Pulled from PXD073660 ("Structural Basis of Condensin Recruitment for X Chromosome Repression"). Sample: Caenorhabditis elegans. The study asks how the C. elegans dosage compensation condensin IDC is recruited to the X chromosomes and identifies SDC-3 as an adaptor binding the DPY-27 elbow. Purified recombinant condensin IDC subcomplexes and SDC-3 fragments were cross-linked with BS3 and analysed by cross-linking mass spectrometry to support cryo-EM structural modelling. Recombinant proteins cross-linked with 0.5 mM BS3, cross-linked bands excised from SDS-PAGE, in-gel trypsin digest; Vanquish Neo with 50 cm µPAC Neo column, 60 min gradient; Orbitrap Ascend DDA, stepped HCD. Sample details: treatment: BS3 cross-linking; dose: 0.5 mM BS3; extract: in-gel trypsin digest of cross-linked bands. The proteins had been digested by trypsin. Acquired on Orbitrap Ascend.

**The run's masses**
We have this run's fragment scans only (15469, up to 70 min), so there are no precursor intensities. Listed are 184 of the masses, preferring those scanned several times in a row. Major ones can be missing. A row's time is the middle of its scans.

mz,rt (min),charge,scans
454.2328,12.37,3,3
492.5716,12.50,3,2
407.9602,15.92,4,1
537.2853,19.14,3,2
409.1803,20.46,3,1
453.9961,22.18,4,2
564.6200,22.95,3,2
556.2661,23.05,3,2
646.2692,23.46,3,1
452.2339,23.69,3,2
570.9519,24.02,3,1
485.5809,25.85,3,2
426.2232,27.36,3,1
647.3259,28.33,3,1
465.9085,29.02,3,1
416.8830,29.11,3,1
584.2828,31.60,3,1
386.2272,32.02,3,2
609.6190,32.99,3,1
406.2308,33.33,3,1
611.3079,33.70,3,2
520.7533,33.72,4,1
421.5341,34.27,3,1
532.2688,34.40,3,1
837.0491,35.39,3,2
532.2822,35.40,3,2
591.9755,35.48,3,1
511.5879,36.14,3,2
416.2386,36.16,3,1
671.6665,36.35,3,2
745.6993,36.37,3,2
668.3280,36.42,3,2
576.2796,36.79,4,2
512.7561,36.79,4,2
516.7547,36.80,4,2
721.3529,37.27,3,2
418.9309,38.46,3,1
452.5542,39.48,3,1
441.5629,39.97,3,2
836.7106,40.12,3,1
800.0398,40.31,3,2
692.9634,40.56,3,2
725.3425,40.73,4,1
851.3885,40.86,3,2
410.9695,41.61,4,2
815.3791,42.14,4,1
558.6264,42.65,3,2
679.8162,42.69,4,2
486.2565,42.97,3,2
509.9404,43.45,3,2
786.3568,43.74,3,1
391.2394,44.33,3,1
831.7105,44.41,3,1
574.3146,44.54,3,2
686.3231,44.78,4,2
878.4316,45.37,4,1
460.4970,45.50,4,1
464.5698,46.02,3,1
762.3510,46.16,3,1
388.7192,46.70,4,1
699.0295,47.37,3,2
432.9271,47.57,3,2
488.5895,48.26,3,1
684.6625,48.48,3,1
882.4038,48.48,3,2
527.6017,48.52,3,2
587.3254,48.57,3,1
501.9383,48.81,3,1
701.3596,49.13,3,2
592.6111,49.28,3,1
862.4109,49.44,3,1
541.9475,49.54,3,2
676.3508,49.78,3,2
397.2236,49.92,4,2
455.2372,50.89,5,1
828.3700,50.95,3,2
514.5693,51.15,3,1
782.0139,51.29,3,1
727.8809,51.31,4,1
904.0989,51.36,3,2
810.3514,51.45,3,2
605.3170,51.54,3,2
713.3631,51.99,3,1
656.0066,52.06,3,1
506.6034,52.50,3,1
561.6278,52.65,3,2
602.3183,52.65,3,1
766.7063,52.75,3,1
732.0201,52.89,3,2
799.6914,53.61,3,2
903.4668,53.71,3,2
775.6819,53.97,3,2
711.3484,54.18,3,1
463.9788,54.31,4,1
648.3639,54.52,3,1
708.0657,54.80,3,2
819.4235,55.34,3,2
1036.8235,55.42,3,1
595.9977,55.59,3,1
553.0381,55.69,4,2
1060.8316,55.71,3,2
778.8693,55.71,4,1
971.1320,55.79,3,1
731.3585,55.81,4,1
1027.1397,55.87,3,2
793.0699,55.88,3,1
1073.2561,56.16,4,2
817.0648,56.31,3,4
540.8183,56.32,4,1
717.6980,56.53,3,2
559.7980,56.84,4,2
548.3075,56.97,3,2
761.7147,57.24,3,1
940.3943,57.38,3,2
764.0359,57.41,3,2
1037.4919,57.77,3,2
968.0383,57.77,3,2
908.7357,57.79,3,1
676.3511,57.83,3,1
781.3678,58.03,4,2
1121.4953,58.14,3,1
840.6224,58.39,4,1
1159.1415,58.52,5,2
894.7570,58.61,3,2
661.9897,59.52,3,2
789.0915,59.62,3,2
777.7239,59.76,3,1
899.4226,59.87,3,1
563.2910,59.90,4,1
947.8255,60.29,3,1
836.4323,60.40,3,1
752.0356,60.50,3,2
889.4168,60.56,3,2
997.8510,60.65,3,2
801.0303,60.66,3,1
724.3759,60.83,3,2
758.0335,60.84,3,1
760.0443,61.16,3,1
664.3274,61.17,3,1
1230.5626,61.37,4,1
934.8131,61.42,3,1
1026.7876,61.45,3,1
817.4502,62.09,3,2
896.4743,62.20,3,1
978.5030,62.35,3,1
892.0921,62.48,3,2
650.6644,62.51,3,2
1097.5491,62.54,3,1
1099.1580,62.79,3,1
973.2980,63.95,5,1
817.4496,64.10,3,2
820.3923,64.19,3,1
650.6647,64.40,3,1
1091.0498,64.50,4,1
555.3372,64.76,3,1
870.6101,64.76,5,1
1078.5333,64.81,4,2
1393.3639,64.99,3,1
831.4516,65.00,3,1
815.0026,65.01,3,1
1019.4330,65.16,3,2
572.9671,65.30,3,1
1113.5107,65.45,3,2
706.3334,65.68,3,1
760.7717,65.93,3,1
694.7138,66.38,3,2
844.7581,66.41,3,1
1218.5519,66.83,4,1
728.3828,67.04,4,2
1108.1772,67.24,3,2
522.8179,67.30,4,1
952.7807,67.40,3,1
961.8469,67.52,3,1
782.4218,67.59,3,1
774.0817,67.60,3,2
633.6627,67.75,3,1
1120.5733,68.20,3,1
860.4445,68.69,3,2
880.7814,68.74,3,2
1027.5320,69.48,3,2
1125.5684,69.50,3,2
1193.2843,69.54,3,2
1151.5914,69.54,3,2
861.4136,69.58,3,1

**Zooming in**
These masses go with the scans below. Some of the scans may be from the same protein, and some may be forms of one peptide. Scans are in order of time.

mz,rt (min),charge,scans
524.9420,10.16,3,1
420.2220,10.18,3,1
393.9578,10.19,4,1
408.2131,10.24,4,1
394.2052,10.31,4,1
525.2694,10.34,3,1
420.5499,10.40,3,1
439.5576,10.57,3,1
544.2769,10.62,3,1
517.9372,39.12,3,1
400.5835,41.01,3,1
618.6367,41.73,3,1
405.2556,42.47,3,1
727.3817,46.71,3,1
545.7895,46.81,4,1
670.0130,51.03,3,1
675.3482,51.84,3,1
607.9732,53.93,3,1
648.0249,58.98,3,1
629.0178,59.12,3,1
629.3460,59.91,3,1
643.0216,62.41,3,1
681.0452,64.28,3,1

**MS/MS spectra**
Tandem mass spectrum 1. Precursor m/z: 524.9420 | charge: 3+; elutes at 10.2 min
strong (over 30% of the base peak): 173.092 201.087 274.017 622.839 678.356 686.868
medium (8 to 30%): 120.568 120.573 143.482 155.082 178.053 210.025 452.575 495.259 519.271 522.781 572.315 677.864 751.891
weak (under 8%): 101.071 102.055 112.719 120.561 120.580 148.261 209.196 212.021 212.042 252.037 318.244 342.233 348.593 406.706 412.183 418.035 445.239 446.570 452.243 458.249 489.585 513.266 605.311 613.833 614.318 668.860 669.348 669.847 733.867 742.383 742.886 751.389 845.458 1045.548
Fragment annotation:
* 845.458 = y7
* 522.781 = y9++ +AQ
* 572.315 = y10++ +V
* 622.839 = y11++ +T
* 686.868 = y12++ +Q
* 458.249 = y12+++
* 751.389 = y13++ +E
* 201.087 = b2 +AE
* 613.833 = y11-H2O++
* 677.864 = y12-H2O++
* 678.356 = y12-NH3++
* 742.383 = y13-H2O++
* 412.183 = b4-H2O
* 173.092 = a2
* 101.071 = imm(Q)
* 102.055 = imm(E)
* 742.886 = y13-H2O++ 13C
* 751.891 = y13++ 13C
First choice: AEQTVAQNKNRGEK [fairly high]
Source protein: Mitotic chromosome and X-chromosome-associated protein mix-1 (mix-1, Q09591)

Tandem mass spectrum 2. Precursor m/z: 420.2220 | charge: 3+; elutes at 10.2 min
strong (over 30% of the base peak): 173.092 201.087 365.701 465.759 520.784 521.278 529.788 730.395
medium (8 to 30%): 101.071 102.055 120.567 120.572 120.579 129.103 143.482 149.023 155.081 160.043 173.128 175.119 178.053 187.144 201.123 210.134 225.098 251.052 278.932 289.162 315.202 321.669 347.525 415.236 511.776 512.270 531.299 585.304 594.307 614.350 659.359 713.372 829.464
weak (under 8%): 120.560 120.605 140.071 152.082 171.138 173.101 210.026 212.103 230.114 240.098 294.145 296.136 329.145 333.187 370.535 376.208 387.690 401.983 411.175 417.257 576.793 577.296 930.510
Against scan 1, this peptide measures about 314.16 Da lighter. The peaks in common include scan 1's b2. Moved by the same mass, divided by the ion's charge: that scan's y7 to 531.299 (y4 here), y9++ to 365.701 (y6++ here), y10++ to 415.236 (y7++ here), y11++ to 465.759 (y8++ here), y12++ to 529.788 (y9++ here).
Fragment annotation:
* 175.119 = y1 +R
* 289.162 = y2 +N
* 417.257 = y3 +K
* 531.299 = y4 +N
* 659.359 = y5 +Q
* 730.395 = y6 +A
* 365.701 = y6++
* 829.464 = y7 +V
* 415.236 = y7++
* 930.510 = y8 +T
* 465.759 = y8++
* 529.788 = y9++ +Q
* 594.307 = y10++ +E
* 201.087 = b2 +AE
* 329.145 = b3 +Q
* 321.669 = y5-NH3++
* 713.372 = y6-NH3
* 520.784 = y9-H2O++
* 521.278 = y9-NH3++
* 585.304 = y10-H2O++
* 173.092 = a2
* 173.128 = internal-TV-CO
* 201.123 = internal-TV
* 212.103 = internal-QT-H2O
* 230.114 = internal-QT
* 101.071 = imm(Q)
* 102.055 = imm(E)
First choice: AEQTVAQNKNR [high]
Source protein: Mitotic chromosome and X-chromosome-associated protein mix-1 (mix-1, Q09591)

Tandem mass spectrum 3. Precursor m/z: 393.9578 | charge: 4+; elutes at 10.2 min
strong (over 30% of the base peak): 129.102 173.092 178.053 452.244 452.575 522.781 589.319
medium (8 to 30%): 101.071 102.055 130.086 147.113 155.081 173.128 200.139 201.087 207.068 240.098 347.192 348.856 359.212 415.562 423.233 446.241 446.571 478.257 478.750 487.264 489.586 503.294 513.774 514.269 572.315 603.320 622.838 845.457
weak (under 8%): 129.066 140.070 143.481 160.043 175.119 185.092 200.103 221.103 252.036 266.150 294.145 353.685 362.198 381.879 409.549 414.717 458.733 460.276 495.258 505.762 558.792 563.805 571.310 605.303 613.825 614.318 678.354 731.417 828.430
Same neutral mass as scan 1, at another charge and at about the same time. Shared peaks include scan 1's b2, y7, y9++, y10++ and y11++.
Fragment annotation:
* 147.113 = y1 +K
* 603.320 = y5
* 731.417 = y6 +K
* 845.457 = y7 +N
* 423.233 = y7++
* 487.264 = y8++ +Q
* 522.781 = y9++ +A
* 348.856 = y9+++
* 572.315 = y10++ +V
* 381.879 = y10+++
* 622.838 = y11++ +T
* 415.562 = y11+++
* 201.087 = b2 +AE
* 129.102 = y1-H2O
* 130.086 = y1-NH3
* 828.430 = y7-NH3
* 414.717 = y7-NH3++
* 478.257 = y8-H2O++
* 478.750 = y8-NH3++
* 513.774 = y9-H2O++
* 514.269 = y9-NH3++
* 563.805 = y10-NH3++
* 678.354 = y12-NH3++
* 173.092 = a2
* 200.103 = internal-AQ
* 101.071 = imm(Q)
* 102.055 = imm(E)
First choice: AEQTVAQNKNRGEK [high]
Source protein: Mitotic chromosome and X-chromosome-associated protein mix-1 (mix-1, Q09591)

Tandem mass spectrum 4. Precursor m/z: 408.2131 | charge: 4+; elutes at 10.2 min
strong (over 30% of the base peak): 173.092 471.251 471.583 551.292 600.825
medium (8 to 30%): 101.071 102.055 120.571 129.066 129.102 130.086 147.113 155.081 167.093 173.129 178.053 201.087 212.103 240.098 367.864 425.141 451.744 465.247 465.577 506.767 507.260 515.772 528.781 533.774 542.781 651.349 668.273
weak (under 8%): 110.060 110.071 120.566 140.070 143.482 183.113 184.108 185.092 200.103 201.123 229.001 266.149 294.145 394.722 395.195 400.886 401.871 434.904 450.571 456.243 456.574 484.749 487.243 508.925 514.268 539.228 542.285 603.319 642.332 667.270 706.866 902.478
Compared with scan 1, the neutral mass is about 57.02 Da heavier. Recurring here: scan 1's b2. Shifted by that mass, divided by the ion's charge: that scan's y7 to 902.478, y9++ to 551.292, y10++ to 600.825, y11++ to 651.349.
Fragment annotation:
* 147.113 = y1 +K
* 167.093 = y3++ +GE
* 603.319 = y5 +NR
* 394.722 = y6++ +K(+57.02)
* 902.478 = y7 +N
* 451.744 = y7++
* 515.772 = y8++ +Q
* 551.292 = y9++ +A
* 367.864 = y9+++
* 600.825 = y10++ +V
* 400.886 = y10+++
* 651.349 = y11++ +T
* 201.087 = b2 +AE
* 129.102 = y1-H2O
* 130.086 = y1-NH3
* 506.767 = y8-H2O++
* 507.260 = y8-NH3++
* 542.285 = y9-H2O++
* 542.781 = y9-NH3++
* 706.866 = y12-NH3++
* 173.092 = a2
* 173.129 = internal-TV-CO
* 183.113 = internal-TV-H2O
* 200.103 = internal-AQ
* 201.123 = internal-TV
* 101.071 = imm(Q)
* 102.055 = imm(E)
First choice: AEQTVAQNK(+57.02)NRGEK [fairly high]
Source protein: Mitotic chromosome and X-chromosome-associated protein mix-1 (mix-1, Q09591)

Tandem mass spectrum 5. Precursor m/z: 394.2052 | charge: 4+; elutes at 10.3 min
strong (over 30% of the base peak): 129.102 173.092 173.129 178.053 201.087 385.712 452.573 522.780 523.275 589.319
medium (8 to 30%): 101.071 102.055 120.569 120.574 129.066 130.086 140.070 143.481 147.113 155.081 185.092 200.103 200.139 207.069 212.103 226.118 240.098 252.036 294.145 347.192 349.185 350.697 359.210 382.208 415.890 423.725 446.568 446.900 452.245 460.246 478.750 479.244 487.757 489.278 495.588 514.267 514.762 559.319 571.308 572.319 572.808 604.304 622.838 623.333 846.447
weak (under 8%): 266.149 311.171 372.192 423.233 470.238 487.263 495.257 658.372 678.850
Compared with scan 1, this peptide measures about 0.99 Da heavier. Shared peaks include that scan's b2. Moved by the same mass, divided by the ion's charge: scan 1's y7 to 846.447, y9++ to 523.275, y10++ to 572.808, y11++ to 623.333.
Fragment annotation:
* 147.113 = y1 +K
* 489.278 = y4 +RGE
* 604.304 = y5 +N(+0.98)
* 846.447 = y7 +NK
* 423.725 = y7++
* 487.757 = y8++ +Q
* 523.275 = y9++ +A
* 349.185 = y9+++
* 572.808 = y10++ +V
* 382.208 = y10+++
* 623.333 = y11++ +T
* 415.890 = y11+++
* 201.087 = b2 +AE
* 129.102 = y1-H2O
* 130.086 = y1-NH3
* 294.145 = y5-NH3++
* 478.750 = y8-H2O++
* 479.244 = y8-NH3++
* 514.267 = y9-H2O++
* 514.762 = y9-NH3++
* 678.850 = y12-NH3++
* 173.092 = a2
* 101.071 = imm(Q)
* 102.055 = imm(E)
First choice: AEQTVAQNKN(+0.98)RGEK [fairly high]
Source protein: Mitotic chromosome and X-chromosome-associated protein mix-1 (mix-1, Q09591)

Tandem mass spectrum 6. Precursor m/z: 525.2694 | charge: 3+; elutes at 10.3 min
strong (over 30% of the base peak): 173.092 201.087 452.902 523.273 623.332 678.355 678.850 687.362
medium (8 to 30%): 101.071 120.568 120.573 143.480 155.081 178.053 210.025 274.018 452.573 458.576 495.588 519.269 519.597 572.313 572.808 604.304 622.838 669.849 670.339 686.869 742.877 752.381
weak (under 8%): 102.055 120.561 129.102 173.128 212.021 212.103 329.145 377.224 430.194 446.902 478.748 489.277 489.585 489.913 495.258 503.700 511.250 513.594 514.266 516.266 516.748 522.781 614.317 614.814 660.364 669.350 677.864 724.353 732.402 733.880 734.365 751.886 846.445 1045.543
The same neutral mass as scan 5, in a different charge state and at about the same time. Recurring here: scan 5's b2, y4, y5, y7, y9++, y10++ and y11++.
Fragment annotation:
* 489.277 = y4
* 604.304 = y5 +N(+0.98)
* 732.402 = y6 +K
* 846.445 = y7 +N
* 1045.543 = y9 +AQ
* 523.273 = y9++
* 572.808 = y10++ +V
* 623.332 = y11++ +T
* 687.362 = y12++ +Q
* 458.576 = y12+++
* 751.886 = y13++ +E
* 201.087 = b2 +AE
* 329.145 = b3 +Q
* 430.194 = b4 +T
* 129.102 = y1-H2O
* 478.748 = y8-H2O++
* 514.266 = y9-H2O++
* 614.814 = y11-NH3++
* 678.355 = y12-H2O++
* 678.850 = y12-NH3++
* 742.877 = y13-H2O++
* 511.250 = b5-H2O
* 173.092 = a2
* 519.269 = prec-H2O+++
* 519.597 = prec-NH3+++
* 101.071 = imm(Q)
* 102.055 = imm(E)
First choice: AEQTVAQNKN(+0.98)RGEK [high]
Source protein: Mitotic chromosome and X-chromosome-associated protein mix-1 (mix-1, Q09591)

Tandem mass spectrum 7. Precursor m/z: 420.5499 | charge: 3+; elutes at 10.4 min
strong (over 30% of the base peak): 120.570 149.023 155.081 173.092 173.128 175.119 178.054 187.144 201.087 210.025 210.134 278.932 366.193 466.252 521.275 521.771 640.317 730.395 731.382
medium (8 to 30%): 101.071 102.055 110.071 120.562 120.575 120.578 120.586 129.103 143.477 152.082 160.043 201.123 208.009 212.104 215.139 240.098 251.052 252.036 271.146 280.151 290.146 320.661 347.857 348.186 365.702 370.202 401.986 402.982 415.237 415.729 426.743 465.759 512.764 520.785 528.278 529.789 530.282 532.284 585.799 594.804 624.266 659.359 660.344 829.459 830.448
Relative to scan 2, this peptide measures about 0.98 Da heavier. The peaks in common include scan 2's b2 and y1. Shifted by that mass, divided by the ion's charge: that scan's y2 to 290.146, y4 to 532.284, y5 to 660.344, y6 to 731.382, y6++ to 366.193.
Fragment annotation:
* 175.119 = y1 +R
* 290.146 = y2 +N(+0.98)
* 532.284 = y4 +NK
* 660.344 = y5 +Q
* 731.382 = y6 +A
* 366.193 = y6++
* 830.448 = y7 +V
* 415.729 = y7++
* 466.252 = y8++ +T
* 530.282 = y9++ +Q
* 594.804 = y10++ +E
* 201.087 = b2 +AE
* 521.275 = y9-H2O++
* 521.771 = y9-NH3++
* 585.799 = y10-H2O++
* 173.092 = a2
* 101.071 = imm(Q)
* 102.055 = imm(E)
First choice: AEQTVAQNKN(+0.98)R [fairly high]
Source protein: Mitotic chromosome and X-chromosome-associated protein mix-1 (mix-1, Q09591)

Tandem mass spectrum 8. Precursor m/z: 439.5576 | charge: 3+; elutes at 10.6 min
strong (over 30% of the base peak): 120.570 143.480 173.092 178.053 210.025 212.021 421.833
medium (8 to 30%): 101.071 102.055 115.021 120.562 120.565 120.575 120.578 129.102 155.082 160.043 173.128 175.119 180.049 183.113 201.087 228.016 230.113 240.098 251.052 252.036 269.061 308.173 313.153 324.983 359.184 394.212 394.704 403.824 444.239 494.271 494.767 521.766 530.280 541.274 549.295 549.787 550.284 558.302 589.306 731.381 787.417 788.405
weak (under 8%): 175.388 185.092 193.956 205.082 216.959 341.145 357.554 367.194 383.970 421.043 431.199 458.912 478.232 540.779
Against scan 2, this peptide measures about 58.01 Da heavier. Recurring here: that scan's b2 and y1. Moved by the same mass, divided by the ion's charge: scan 2's y4 to 589.306, y6 to 788.405, y6++ to 394.704, y7++ to 444.239, y8++ to 494.767.
Fragment annotation:
* 175.119 = y1 +R
* 589.306 = y4 +NK(+58.01)N
* 359.184 = y5++ +Q
* 788.405 = y6 +A
* 394.704 = y6++
* 444.239 = y7++ +V
* 494.767 = y8++ +T
* 201.087 = b2 +AE
* 549.787 = y9-H2O++
* 550.284 = y9-NH3++
* 173.092 = a2
* 101.071 = imm(Q)
* 102.055 = imm(E)
First choice: AEQTVAQNK(+58.01)NR [medium]
Source protein: Mitotic chromosome and X-chromosome-associated protein mix-1 (mix-1, Q09591), if the peptide is right

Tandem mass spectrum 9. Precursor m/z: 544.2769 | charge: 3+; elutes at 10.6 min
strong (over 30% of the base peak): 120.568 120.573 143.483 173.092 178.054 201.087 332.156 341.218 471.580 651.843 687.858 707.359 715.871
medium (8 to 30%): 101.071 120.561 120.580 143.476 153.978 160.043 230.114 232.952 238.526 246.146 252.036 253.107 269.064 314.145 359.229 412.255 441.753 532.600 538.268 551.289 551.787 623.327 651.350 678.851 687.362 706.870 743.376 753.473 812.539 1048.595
Fragment annotation: none made
First choice: unidentified

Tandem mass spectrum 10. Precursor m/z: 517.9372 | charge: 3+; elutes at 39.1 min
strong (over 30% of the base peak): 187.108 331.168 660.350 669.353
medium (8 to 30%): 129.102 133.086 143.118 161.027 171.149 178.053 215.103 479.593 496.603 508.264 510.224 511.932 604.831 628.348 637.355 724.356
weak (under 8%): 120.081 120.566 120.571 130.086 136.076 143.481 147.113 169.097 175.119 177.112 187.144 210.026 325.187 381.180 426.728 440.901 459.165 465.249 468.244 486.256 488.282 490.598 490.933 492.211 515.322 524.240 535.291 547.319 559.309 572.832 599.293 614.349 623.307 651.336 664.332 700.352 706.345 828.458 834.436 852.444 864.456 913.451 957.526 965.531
Fragment annotation:
* 147.113 = y1 +K
* 381.180 = y3 +SM(+15.99)
* 510.224 = y4 +E
* 623.307 = y5 +L
* 724.356 = y6 +T
* 852.444 = y7 +K
* 426.728 = y7++
* 965.531 = y8 +I
* 547.319 = y9++ +K
* 604.831 = y10++ +D
* 669.353 = y11++ +E
* 479.593 = y12+++ +V
* 215.103 = b2 +DV
* 700.352 = b6
* 465.249 = b8++ +KT
* 129.102 = y1-H2O
* 130.086 = y1-NH3
* 492.211 = y4-H2O
* 559.309 = y5-CH4SO
* 706.345 = y6-H2O
* 834.436 = y7-H2O
* 515.322 = y9-CH4SO++
* 572.832 = y10-CH4SO++
* 637.355 = y11-CH4SO++
* 660.350 = y11-H2O++
* 187.108 = a2
* 496.603 = prec-CH4SO+++
* 511.932 = prec-H2O+++
* 486.256 = internal-EDKI
First choice: DVEDKIKTLESM(+15.99)K [high]
Source protein: Mitotic chromosome and X-chromosome-associated protein mix-1 (mix-1, Q09591)

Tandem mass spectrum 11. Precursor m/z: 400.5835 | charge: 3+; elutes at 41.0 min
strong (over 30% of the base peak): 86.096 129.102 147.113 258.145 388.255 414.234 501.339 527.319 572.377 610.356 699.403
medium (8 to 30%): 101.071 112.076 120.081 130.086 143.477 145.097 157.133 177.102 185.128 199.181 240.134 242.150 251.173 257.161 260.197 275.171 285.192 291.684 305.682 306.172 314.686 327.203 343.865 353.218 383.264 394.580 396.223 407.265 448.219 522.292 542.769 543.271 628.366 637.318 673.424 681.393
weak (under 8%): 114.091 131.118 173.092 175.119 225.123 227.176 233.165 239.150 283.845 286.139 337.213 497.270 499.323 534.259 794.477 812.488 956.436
Fragment annotation:
* 147.113 = y1 +K
* 275.171 = y2 +Q
* 388.255 = y3 +L
* 501.339 = y4 +L
* 251.173 = y4++
* 572.377 = y5 +A
* 673.424 = y6 +T
* 337.213 = y6++
* 285.192 = b2 +K(+27.99)K
* 414.234 = b3 +E
* 527.319 = b4 +L
* 628.366 = b5 +T
* 314.686 = b5++
* 699.403 = b6 +A
* 812.488 = b7 +L
* 130.086 = y1-NH3
* 257.161 = y2-H2O
* 258.145 = y2-NH3
* 396.223 = b3-H2O
* 610.356 = b5-H2O
* 305.682 = b5-H2O++
* 306.172 = b5-NH3++
* 681.393 = b6-H2O
* 794.477 = b7-H2O
* 129.102 = a1
* 499.323 = a4
* 394.580 = prec-H2O+++
* 145.097 = internal-TA-CO
* 157.133 = internal-AL-CO
* 173.092 = internal-TA
* 185.128 = internal-AL
* 199.181 = internal-LL-CO
* 227.176 = internal-LL
* 242.150 = internal-LQ
* 86.096 = imm(L/I)
* 101.071 = imm(Q)
First choice: K(+27.99)KELTALLQK [low]; else KK(+27.99)ELTALLQK [low]
Source protein: Mitotic chromosome and X-chromosome-associated protein mix-1 (mix-1, Q09591)

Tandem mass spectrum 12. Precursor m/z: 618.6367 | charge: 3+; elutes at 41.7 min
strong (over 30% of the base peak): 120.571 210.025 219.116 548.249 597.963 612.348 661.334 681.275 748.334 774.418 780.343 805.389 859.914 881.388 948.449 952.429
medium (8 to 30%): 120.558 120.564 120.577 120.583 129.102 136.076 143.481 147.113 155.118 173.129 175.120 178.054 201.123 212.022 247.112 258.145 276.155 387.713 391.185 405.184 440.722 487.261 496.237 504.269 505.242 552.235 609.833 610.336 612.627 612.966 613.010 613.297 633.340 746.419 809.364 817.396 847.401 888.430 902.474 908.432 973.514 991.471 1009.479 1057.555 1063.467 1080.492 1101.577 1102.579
Fragment annotation:
* 147.113 = y1 +K
* 276.155 = y2 +E
* 552.235 = y4 +EM(+15.99)
* 681.275 = y5 +E
* 780.343 = y6 +V
* 881.388 = y7 +T
* 952.429 = y8 +A
* 1080.492 = y9 +Q
* 548.249 = b4
* 661.334 = b5 +L
* 774.418 = b6 +L
* 387.713 = b6++
* 902.474 = b7 +Q
* 973.514 = b8 +A
* 487.261 = b8++
* 129.102 = y1-H2O
* 258.145 = y2-H2O
* 405.184 = y3-H2O
* 817.396 = y7-CH4SO
* 888.430 = y8-CH4SO
* 1063.467 = y9-NH3
* 633.340 = a5
* 746.419 = a6
* 612.627 = prec-H2O+++
* 612.966 = prec-NH3+++
* 613.297 = prec-NH3+++ 13C
First choice: REVM(+31.99)LLQATVEEM(+15.99)EK [fairly high]
Source protein: Mitotic chromosome and X-chromosome-associated protein mix-1 (mix-1, Q09591)

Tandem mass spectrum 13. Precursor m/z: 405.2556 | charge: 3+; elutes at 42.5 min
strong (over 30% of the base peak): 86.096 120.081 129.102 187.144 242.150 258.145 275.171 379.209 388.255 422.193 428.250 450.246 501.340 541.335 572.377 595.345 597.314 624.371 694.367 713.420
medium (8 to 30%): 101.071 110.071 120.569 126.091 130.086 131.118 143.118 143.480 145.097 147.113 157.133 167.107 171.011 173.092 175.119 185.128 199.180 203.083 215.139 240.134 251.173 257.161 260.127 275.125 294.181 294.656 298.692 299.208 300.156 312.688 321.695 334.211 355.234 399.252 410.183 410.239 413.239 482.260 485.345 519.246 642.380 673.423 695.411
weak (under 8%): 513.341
Fragment annotation:
* 147.113 = y1 +K
* 275.171 = y2 +Q
* 388.255 = y3 +L
* 501.340 = y4 +L
* 251.173 = y4++
* 572.377 = y5 +A
* 673.423 = y6 +T
* 299.208 = b2 +K(+42.01)K
* 428.250 = b3 +E
* 541.335 = b4 +L
* 642.380 = b5 +T
* 321.695 = b5++
* 713.420 = b6 +A
* 129.102 = y1-H2O
* 130.086 = y1-NH3
* 257.161 = y2-H2O
* 258.145 = y2-NH3
* 410.239 = b3-H2O
* 624.371 = b5-H2O
* 312.688 = b5-H2O++
* 695.411 = b6-H2O
* 143.118 = a1
* 513.341 = a4
* 399.252 = prec-H2O+++
* 145.097 = internal-TA-CO
* 157.133 = internal-AL-CO
* 173.092 = internal-TA
* 185.128 = internal-AL
* 187.144 = internal-LT-CO
* 215.139 = internal-LT
* 242.150 = internal-LQ
* 355.234 = internal-LLQ
* 86.096 = imm(L/I)
* 101.071 = imm(Q)
* 126.091 = imm(K(ac)-NH3)
First choice: K(+42.01)KELTALLQK [low]; else KK(+42.01)ELTALLQK [very low]
Source protein: Mitotic chromosome and X-chromosome-associated protein mix-1 (mix-1, Q09591)

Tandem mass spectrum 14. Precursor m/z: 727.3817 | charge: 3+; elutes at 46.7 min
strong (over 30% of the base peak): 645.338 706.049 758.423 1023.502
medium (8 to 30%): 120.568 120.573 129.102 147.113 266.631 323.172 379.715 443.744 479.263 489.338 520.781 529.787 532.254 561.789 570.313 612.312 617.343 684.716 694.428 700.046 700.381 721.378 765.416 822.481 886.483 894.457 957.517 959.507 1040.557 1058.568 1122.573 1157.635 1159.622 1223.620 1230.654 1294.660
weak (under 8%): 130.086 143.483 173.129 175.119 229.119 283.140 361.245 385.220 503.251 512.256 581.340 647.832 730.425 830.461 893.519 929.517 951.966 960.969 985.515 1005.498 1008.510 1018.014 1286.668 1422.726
Fragment annotation:
* 147.113 = y1 +K
* 361.245 = y3 +TI
* 489.338 = y4 +K
* 765.416 = y6 +M(+15.99)E
* 894.457 = y7 +E
* 1023.502 = y8 +E
* 512.256 = y8++
* 1122.573 = y9 +V
* 561.789 = y9++
* 1223.620 = y10 +T
* 612.312 = y10++
* 1294.660 = y11 +A
* 647.832 = y11++
* 1422.726 = y12 +Q
* 385.220 = b3 +REV
* 532.254 = b4 +M(+15.99)
* 266.631 = b4++
* 645.338 = b5 +L
* 323.172 = b5++
* 758.423 = b6 +L
* 379.715 = b6++
* 886.483 = b7 +Q
* 443.744 = b7++
* 957.517 = b8 +A
* 479.263 = b8++
* 1058.568 = b9 +T
* 529.787 = b9++
* 1157.635 = b10 +V
* 1286.668 = b11 +E
* 960.969 = b16++
* 129.102 = y1-H2O
* 130.086 = y1-NH3
* 830.461 = y7-CH4SO
* 959.507 = y8-CH4SO
* 1005.498 = y8-H2O
* 503.251 = y8-H2O++
* 1159.622 = y10-CH4SO
* 1230.654 = y11-CH4SO
* 581.340 = b5-CH4SO
* 694.428 = b6-CH4SO
* 822.481 = b7-CH4SO
* 893.519 = b8-CH4SO
* 1040.557 = b9-H2O
* 520.781 = b9-H2O++
* 570.313 = b10-H2O++
* 951.966 = b16-H2O++
* 1008.510 = b17-H2O++
* 617.343 = a5
* 730.425 = a6
* 929.517 = a8
* 706.049 = prec-CH4SO+++
* 721.378 = prec-H2O+++
* 229.119 = internal-EV
First choice: REVM(+15.99)LLQATVEEM(+15.99)EKTIK [high]
Source protein: Mitotic chromosome and X-chromosome-associated protein mix-1 (mix-1, Q09591)

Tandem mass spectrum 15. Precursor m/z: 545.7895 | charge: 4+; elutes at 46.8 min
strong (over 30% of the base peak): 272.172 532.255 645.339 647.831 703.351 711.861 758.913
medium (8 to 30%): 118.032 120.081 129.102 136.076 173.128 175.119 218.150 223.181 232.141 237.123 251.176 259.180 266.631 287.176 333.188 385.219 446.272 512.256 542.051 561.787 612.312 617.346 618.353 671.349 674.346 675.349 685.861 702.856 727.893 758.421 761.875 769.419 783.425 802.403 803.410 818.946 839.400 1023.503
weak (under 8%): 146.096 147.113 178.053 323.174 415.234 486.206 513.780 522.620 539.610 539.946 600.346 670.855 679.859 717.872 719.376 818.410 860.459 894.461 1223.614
The same neutral mass as scan 14, at another charge and at about the same time. Shared peaks include that scan's y1, y7, y8, y8++, y9++, y10, y10++ and y11++.
Fragment annotation:
* 147.113 = y1 +K
* 894.461 = y7
* 1023.503 = y8 +E
* 512.256 = y8++
* 561.787 = y9++ +V
* 1223.614 = y10 +T
* 612.312 = y10++
* 647.831 = y11++ +A
* 711.861 = y12++ +Q
* 675.349 = y17+++
* 385.219 = b3 +REV
* 532.255 = b4 +M(+15.99)
* 266.631 = b4++
* 645.339 = b5 +L
* 323.174 = b5++
* 758.421 = b6 +L
* 129.102 = y1-H2O
* 679.859 = y12-CH4SO++
* 702.856 = y12-H2O++
* 703.351 = y12-NH3++
* 617.346 = a5
First choice: REVM(+15.99)LLQATVEEM(+15.99)EKTIK [high]
Source protein: Mitotic chromosome and X-chromosome-associated protein mix-1 (mix-1, Q09591)

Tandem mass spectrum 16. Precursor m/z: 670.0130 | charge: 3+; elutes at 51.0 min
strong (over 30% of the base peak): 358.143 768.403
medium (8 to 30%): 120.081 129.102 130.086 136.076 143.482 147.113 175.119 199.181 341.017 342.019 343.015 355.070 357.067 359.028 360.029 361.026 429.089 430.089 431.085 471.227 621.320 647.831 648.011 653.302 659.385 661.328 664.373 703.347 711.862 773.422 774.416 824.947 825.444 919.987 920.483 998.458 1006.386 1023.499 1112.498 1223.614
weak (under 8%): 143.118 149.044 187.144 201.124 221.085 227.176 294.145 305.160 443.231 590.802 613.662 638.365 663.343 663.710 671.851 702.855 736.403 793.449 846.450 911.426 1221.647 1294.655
Compared with scan 14, this peptide measures about 172.11 Da lighter. Recurring here: that scan's y1, y8, y10, y11 and y11++.
Fragment annotation:
* 147.113 = y1 +K
* 1023.499 = y8
* 1223.614 = y10 +TV
* 1294.655 = y11 +A
* 647.831 = y11++
* 711.862 = y12++ +Q
* 768.403 = y13++ +L
* 824.947 = y14++ +L
* 129.102 = y1-H2O
* 130.086 = y1-NH3
* 702.855 = y12-H2O++
* 703.347 = y12-NH3++
* 736.403 = y13-CH4SO++
* 201.124 = a2
* 825.444 = y14++ 13C
First choice: EVMLLQATVEEM(+15.99)EKTIK [fairly high]
Source protein: Mitotic chromosome and X-chromosome-associated protein mix-1 (mix-1, Q09591)

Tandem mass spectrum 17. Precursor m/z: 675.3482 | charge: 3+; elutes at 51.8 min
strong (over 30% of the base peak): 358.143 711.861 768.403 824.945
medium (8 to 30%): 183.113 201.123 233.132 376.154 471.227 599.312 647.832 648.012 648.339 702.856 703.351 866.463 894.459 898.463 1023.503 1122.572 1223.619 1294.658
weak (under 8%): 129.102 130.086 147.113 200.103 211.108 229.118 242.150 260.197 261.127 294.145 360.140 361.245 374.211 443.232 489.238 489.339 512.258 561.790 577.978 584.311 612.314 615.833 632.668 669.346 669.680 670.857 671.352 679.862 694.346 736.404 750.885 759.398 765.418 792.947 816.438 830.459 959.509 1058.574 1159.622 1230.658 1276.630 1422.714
Relative to scan 16, the neutral mass is about 16.01 Da heavier. The peaks in common include that scan's y1, y8, y10, y11, y11++, y12++, y13++ and y14++.
Fragment annotation:
* 147.113 = y1 +K
* 260.197 = y2 +I
* 361.245 = y3 +T
* 489.339 = y4 +K
* 765.418 = y6 +M(+15.99)E
* 894.459 = y7 +E
* 1023.503 = y8 +E
* 512.258 = y8++
* 1122.572 = y9 +V
* 561.790 = y9++
* 1223.619 = y10 +T
* 612.314 = y10++
* 1294.658 = y11 +A
* 647.832 = y11++
* 1422.714 = y12 +Q
* 711.861 = y12++
* 768.403 = y13++ +L
* 824.945 = y14++ +L
* 898.463 = y15++ +M(+15.99)
* 599.312 = y15+++
* 229.118 = b2 +EV
* 376.154 = b3 +M(+15.99)
* 489.238 = b4 +L
* 129.102 = y1-H2O
* 130.086 = y1-NH3
* 374.211 = y6-H2O++
* 830.459 = y7-CH4SO
* 959.509 = y8-CH4SO
* 1058.574 = y9-CH4SO
* 1159.622 = y10-CH4SO
* 1230.658 = y11-CH4SO
* 615.833 = y11-CH4SO++
* 679.862 = y12-CH4SO++
* 702.856 = y12-H2O++
* 703.351 = y12-NH3++
* 736.404 = y13-CH4SO++
* 759.398 = y13-H2O++
* 792.947 = y14-CH4SO++
* 816.438 = y14-NH3++
* 866.463 = y15-CH4SO++
* 211.108 = b2-H2O
* 358.143 = b3-H2O
* 471.227 = b4-H2O
* 584.311 = b5-H2O
* 201.123 = a2
* 669.346 = prec-H2O+++
* 669.680 = prec-NH3+++
* 200.103 = internal-QA
* 233.132 = internal-M(+15.99)L-CO
* 242.150 = internal-LQ
* 261.127 = internal-M(+15.99)L
* 648.339 = y11++ 13C
First choice: EVM(+15.99)LLQATVEEM(+15.99)EKTIK [high]
Source protein: Mitotic chromosome and X-chromosome-associated protein mix-1 (mix-1, Q09591)

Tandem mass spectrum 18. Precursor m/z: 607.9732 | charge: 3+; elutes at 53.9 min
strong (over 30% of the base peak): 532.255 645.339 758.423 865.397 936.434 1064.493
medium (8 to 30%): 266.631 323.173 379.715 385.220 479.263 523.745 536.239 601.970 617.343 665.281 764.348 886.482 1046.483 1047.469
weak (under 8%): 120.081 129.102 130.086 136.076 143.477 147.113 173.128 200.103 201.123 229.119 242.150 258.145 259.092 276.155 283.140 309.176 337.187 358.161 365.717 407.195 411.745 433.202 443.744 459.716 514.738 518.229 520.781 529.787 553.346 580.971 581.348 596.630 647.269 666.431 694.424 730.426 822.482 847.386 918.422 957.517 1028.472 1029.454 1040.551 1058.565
Relative to scan 14, the neutral mass is about 358.23 Da lighter. The peaks in common include scan 14's b6++, b7, b7++, b8, b8++, b9, b9++ and y1. Shifted by that mass: that scan's y6 to 407.195 (y3 here), y7 to 536.239 (y4 here), y8 to 665.281 (y5 here), y9 to 764.348 (y6 here), y10 to 865.397 (y7 here).
Fragment annotation:
* 147.113 = y1 +K
* 276.155 = y2 +E
* 407.195 = y3 +M
* 536.239 = y4 +E
* 665.281 = y5 +E
* 764.348 = y6 +V
* 865.397 = y7 +T
* 433.202 = y7++
* 936.434 = y8 +A
* 1064.493 = y9 +Q
* 385.220 = b3 +REV
* 532.255 = b4 +M(+15.99)
* 266.631 = b4++
* 645.339 = b5 +L
* 323.173 = b5++
* 758.423 = b6 +L
* 379.715 = b6++
* 886.482 = b7 +Q
* 443.744 = b7++
* 957.517 = b8 +A
* 479.263 = b8++
* 1058.565 = b9 +T
* 529.787 = b9++
* 129.102 = y1-H2O
* 130.086 = y1-NH3
* 258.145 = y2-H2O
* 518.229 = y4-H2O
* 647.269 = y5-H2O
* 847.386 = y7-H2O
* 918.422 = y8-H2O
* 459.716 = y8-H2O++
* 1046.483 = y9-H2O
* 1047.469 = y9-NH3
* 523.745 = y9-H2O++
* 694.424 = b6-CH4SO
* 822.482 = b7-CH4SO
* 1040.551 = b9-H2O
* 520.781 = b9-H2O++
* 617.343 = a5
* 730.426 = a6
* 601.970 = prec-H2O+++
* 173.128 = internal-TV-CO
* 200.103 = internal-QA
* 201.123 = internal-TV
* 229.119 = internal-EV
* 242.150 = internal-LQ
* 259.092 = internal-EE
* 358.161 = internal-VEE
First choice: REVM(+15.99)LLQATVEEMEK [high]
Source protein: Mitotic chromosome and X-chromosome-associated protein mix-1 (mix-1, Q09591)

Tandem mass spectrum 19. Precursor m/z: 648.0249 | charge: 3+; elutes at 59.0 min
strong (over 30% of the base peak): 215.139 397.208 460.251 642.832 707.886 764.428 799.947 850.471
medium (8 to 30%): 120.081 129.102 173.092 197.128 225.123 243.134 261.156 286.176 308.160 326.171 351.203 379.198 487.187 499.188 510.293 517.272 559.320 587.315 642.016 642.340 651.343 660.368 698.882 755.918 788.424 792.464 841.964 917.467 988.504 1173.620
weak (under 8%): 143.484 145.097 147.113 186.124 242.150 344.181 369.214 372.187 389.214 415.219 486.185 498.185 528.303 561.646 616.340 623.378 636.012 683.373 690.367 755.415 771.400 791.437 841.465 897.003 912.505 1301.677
Fragment annotation:
* 147.113 = y1 +K
* 261.156 = y2 +N
* 389.214 = y3 +Q
* 460.251 = y4 +A
* 559.320 = y5 +V
* 660.368 = y6 +T
* 788.424 = y7 +Q
* 917.467 = y8 +E
* 988.504 = y9 +A
* 1173.620 = y10 +K(+57.02)
* 587.315 = y10++
* 1301.677 = y11 +Q
* 651.343 = y11++
* 707.886 = y12++ +L
* 764.428 = y13++ +L
* 799.947 = y14++ +A
* 850.471 = y15++ +T
* 243.134 = b2 +EL
* 344.181 = b3 +T
* 415.219 = b4 +A
* 528.303 = b5 +L
* 841.465 = b15++
* 129.102 = y1-H2O
* 372.187 = y3-NH3
* 771.400 = y7-NH3
* 642.832 = y11-NH3++
* 698.882 = y12-H2O++
* 755.918 = y13-NH3++
* 791.437 = y14-NH3++
* 841.964 = y15-NH3++
* 225.123 = b2-H2O
* 326.171 = b3-H2O
* 397.208 = b4-H2O
* 510.293 = b5-H2O
* 623.378 = b6-H2O
* 683.373 = b12-H2O++
* 215.139 = a2
* 642.016 = prec-H2O+++
* 145.097 = internal-TA-CO
* 173.092 = internal-TA
* 242.150 = internal-LQ
* 286.176 = internal-LTA
First choice: ELTALLQK(+57.02)AEQTVAQNK [fairly high]
Source protein: Mitotic chromosome and X-chromosome-associated protein mix-1 (mix-1, Q09591)

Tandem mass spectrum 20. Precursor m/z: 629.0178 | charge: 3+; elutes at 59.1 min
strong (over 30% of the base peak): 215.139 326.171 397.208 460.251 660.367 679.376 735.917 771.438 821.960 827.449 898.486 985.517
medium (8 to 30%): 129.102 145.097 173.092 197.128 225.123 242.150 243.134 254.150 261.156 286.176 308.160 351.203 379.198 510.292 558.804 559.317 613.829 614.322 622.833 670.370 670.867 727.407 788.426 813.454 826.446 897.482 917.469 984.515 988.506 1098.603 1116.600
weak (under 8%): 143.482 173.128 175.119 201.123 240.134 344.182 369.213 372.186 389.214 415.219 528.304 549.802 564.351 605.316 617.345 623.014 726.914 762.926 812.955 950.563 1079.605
Relative to scan 19, the neutral mass is about 57.02 Da lighter. Shared peaks include that scan's y2, y3, y4, y5, y6, y7, y8 and y9. Moved by the same mass, divided by the ion's charge: that scan's b15++ to 812.955, y10 to 1116.600, y10++ to 558.804, y11++ to 622.833, y12++ to 679.376.
Fragment annotation:
* 261.156 = y2 +NK
* 389.214 = y3 +Q
* 460.251 = y4 +A
* 559.317 = y5 +V
* 660.367 = y6 +T
* 788.426 = y7 +Q
* 917.469 = y8 +E
* 988.506 = y9 +A
* 1116.600 = y10 +K
* 558.804 = y10++
* 622.833 = y11++ +Q
* 679.376 = y12++ +L
* 735.917 = y13++ +L
* 771.438 = y14++ +A
* 821.960 = y15++ +T
* 243.134 = b2 +EL
* 344.182 = b3 +T
* 415.219 = b4 +A
* 528.304 = b5 +L
* 812.955 = b15++
* 129.102 = y1-H2O
* 372.186 = y3-NH3
* 549.802 = y10-H2O++
* 613.829 = y11-H2O++
* 614.322 = y11-NH3++
* 670.370 = y12-H2O++
* 670.867 = y12-NH3++
* 726.914 = y13-H2O++
* 727.407 = y13-NH3++
* 762.926 = y14-NH3++
* 813.454 = y15-NH3++
* 225.123 = b2-H2O
* 326.171 = b3-H2O
* 397.208 = b4-H2O
* 510.292 = b5-H2O
* 950.563 = b9-H2O
* 1079.605 = b10-H2O
* 215.139 = a2
* 623.014 = prec-H2O+++
* 145.097 = internal-TA-CO
* 173.092 = internal-TA
* 173.128 = internal-TV-CO
* 201.123 = internal-TV
* 242.150 = internal-LQ
* 286.176 = internal-LTA
First choice: ELTALLQKAEQTVAQNK [high]
Source protein: Mitotic chromosome and X-chromosome-associated protein mix-1 (mix-1, Q09591)

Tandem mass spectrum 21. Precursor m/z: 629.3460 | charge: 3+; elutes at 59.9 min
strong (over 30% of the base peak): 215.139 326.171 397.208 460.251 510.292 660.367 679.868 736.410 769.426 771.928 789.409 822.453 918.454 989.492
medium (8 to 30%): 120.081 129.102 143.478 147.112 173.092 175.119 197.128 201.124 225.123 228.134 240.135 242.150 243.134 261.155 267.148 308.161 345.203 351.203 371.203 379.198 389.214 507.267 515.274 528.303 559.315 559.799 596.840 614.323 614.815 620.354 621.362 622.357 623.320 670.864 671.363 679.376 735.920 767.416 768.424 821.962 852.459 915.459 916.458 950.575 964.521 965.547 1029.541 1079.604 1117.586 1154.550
Against scan 20, this peptide measures about 0.98 Da heavier. The peaks in common include scan 20's b2, b5, y2, y3, y4, y5 and y6. Shifted by that mass, divided by the ion's charge: that scan's y7 to 789.409, y8 to 918.454, y9 to 989.492, y10 to 1117.586, y11++ to 623.320.
Fragment annotation:
* 147.112 = y1 +K
* 261.155 = y2 +N
* 389.214 = y3 +Q
* 460.251 = y4 +A
* 559.315 = y5 +V
* 660.367 = y6 +T
* 789.409 = y7 +Q(+0.98)
* 918.454 = y8 +E
* 989.492 = y9 +A
* 1117.586 = y10 +K
* 623.320 = y11++ +Q
* 679.868 = y12++ +L
* 736.410 = y13++ +L
* 771.928 = y14++ +A
* 822.453 = y15++ +T
* 243.134 = b2 +EL
* 528.303 = b5 +TAL
* 129.102 = y1-H2O
* 371.203 = y3-H2O
* 614.323 = y11-H2O++
* 614.815 = y11-NH3++
* 670.864 = y12-H2O++
* 225.123 = b2-H2O
* 326.171 = b3-H2O
* 397.208 = b4-H2O
* 510.292 = b5-H2O
* 950.575 = b9-H2O
* 1079.604 = b10-H2O
* 215.139 = a2
* 173.092 = internal-TA
* 201.124 = internal-TV
* 242.150 = internal-LQ
* 671.363 = y12-H2O++ 13C
First choice: ELTALLQKAEQ(+0.98)TVAQNK [high]
Source protein: Mitotic chromosome and X-chromosome-associated protein mix-1 (mix-1, Q09591)

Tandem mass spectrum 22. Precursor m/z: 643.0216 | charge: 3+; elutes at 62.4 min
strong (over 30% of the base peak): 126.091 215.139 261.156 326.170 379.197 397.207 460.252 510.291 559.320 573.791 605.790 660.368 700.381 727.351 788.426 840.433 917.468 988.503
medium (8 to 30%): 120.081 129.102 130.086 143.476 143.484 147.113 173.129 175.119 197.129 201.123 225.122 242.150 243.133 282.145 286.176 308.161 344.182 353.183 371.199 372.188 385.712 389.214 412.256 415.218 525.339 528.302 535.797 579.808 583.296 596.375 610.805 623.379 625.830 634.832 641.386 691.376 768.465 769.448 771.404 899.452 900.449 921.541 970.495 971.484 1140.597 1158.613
Compared with scan 19, the neutral mass is about 15.01 Da lighter. The peaks in common include that scan's y2, y3, y4, y5, y6, y7, y8 and y9. Shifted by that mass, divided by the ion's charge: that scan's y10 to 1158.613, y10++ to 579.808, y12++ to 700.381.
Fragment annotation:
* 147.113 = y1 +K
* 261.156 = y2 +N
* 389.214 = y3 +Q
* 460.252 = y4 +A
* 559.320 = y5 +V
* 660.368 = y6 +T
* 788.426 = y7 +Q
* 917.468 = y8 +E
* 988.503 = y9 +A
* 1158.613 = y10 +K(+42.01)
* 579.808 = y10++
* 700.381 = y12++ +LQ
* 243.133 = b2 +EL
* 344.182 = b3 +T
* 415.218 = b4 +A
* 528.302 = b5 +L
* 641.386 = b6 +L
* 769.448 = b7 +Q
* 129.102 = y1-H2O
* 130.086 = y1-NH3
* 372.188 = y3-NH3
* 771.404 = y7-NH3
* 385.712 = y7-H2O++
* 899.452 = y8-H2O
* 900.449 = y8-NH3
* 970.495 = y9-H2O
* 971.484 = y9-NH3
* 1140.597 = y10-H2O
* 634.832 = y11-H2O++
* 691.376 = y12-H2O++
* 225.122 = b2-H2O
* 326.170 = b3-H2O
* 397.207 = b4-H2O
* 510.291 = b5-H2O
* 623.379 = b6-H2O
* 921.541 = b8-H2O
* 625.830 = b11-NH3++
* 215.139 = a2
* 173.129 = internal-TV-CO
* 201.123 = internal-TV
* 242.150 = internal-LQ
* 286.176 = internal-LTA
* 412.256 = internal-LQK(+42.01)
* 525.339 = internal-LLQK(+42.01)
* 126.091 = imm(K(ac)-NH3)
First choice: ELTALLQK(+42.01)AEQTVAQNK [fairly high]
Source protein: Mitotic chromosome and X-chromosome-associated protein mix-1 (mix-1, Q09591)

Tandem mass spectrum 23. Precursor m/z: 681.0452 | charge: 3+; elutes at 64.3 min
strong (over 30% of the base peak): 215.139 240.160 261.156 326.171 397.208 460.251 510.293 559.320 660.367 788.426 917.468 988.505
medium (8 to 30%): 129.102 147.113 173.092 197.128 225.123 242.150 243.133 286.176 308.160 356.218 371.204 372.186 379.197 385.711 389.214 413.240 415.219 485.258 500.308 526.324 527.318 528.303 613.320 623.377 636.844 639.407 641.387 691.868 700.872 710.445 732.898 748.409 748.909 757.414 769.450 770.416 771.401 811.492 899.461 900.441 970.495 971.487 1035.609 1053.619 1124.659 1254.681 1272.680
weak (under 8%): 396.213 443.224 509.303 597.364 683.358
Against scan 19, this peptide measures about 99.06 Da heavier. Shared peaks include scan 19's y2, y3, y4, y5, y6, y7, y8 and y9.
Fragment annotation:
* 147.113 = y1 +K
* 261.156 = y2 +N
* 389.214 = y3 +Q
* 460.251 = y4 +A
* 559.320 = y5 +V
* 660.367 = y6 +T
* 788.426 = y7 +Q
* 917.468 = y8 +E
* 988.505 = y9 +A
* 527.318 = b9++
* 1124.659 = b10 +A
* 129.102 = y1-H2O
* 371.204 = y3-H2O
* 372.186 = y3-NH3
* 443.224 = y4-NH3
* 770.416 = y7-H2O
* 771.401 = y7-NH3
* 385.711 = y7-H2O++
* 899.461 = y8-H2O
* 900.441 = y8-NH3
* 970.495 = y9-H2O
* 971.487 = y9-NH3
* 173.092 = internal-TA
* 197.128 = internal-LT-H2O
* 215.139 = internal-LT
* 225.123 = internal-EL-H2O
* 242.150 = internal-LQ
* 243.133 = internal-EL
* 286.176 = internal-LTA
* 415.219 = internal-ELTA
First choice: KELTALLQK(+27.99)AEQTVAQNK [fairly high]
Source protein: Mitotic chromosome and X-chromosome-associated protein mix-1 (mix-1, Q09591)

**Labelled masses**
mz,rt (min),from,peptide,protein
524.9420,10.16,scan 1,AEQTVAQNKNRGEK,mix-1
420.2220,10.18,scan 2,AEQTVAQNKNR,mix-1
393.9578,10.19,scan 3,AEQTVAQNKNRGEK,mix-1
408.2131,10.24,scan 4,AEQTVAQNK(+57.02)NRGEK,mix-1
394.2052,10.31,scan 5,AEQTVAQNKN(+0.98)RGEK,mix-1
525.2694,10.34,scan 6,AEQTVAQNKN(+0.98)RGEK,mix-1
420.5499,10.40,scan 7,AEQTVAQNKN(+0.98)R,mix-1
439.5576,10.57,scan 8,AEQTVAQNK(+58.01)NR (uncertain),"mix-1, if the peptide is right"
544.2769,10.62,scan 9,not assigned,-
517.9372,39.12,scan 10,DVEDKIKTLESM(+15.99)K,mix-1
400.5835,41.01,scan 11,K(+27.99)KELTALLQK (site uncertain),mix-1
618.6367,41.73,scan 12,REVM(+31.99)LLQATVEEM(+15.99)EK,mix-1
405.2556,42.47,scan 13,K(+42.01)KELTALLQK (site uncertain),mix-1
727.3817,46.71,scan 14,REVM(+15.99)LLQATVEEM(+15.99)EKTIK,mix-1
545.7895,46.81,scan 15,REVM(+15.99)LLQATVEEM(+15.99)EKTIK,mix-1
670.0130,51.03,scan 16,EVMLLQATVEEM(+15.99)EKTIK,mix-1
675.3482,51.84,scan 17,EVM(+15.99)LLQATVEEM(+15.99)EKTIK,mix-1
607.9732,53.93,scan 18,REVM(+15.99)LLQATVEEMEK,mix-1
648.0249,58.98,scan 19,ELTALLQK(+57.02)AEQTVAQNK,mix-1
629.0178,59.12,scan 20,ELTALLQKAEQTVAQNK,mix-1
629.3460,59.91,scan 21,ELTALLQKAEQ(+0.98)TVAQNK,mix-1
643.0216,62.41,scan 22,ELTALLQK(+42.01)AEQTVAQNK,mix-1
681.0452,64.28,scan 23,KELTALLQK(+27.99)AEQTVAQNK,mix-1

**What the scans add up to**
- Scans 1, 2, 3, 4, 5, 6, 7, 10, 11, 12, 13, 14, 15, 16, 17, 18, 19, 20, 21, 22 and 23: 9 peptides of Mitotic chromosome and X-chromosome-associated protein mix-1 (mix-1, Q09591). These scans cover residues 783-795, 806-829 and 832-849 of its 1244 residues. Scan 8 may belong here too.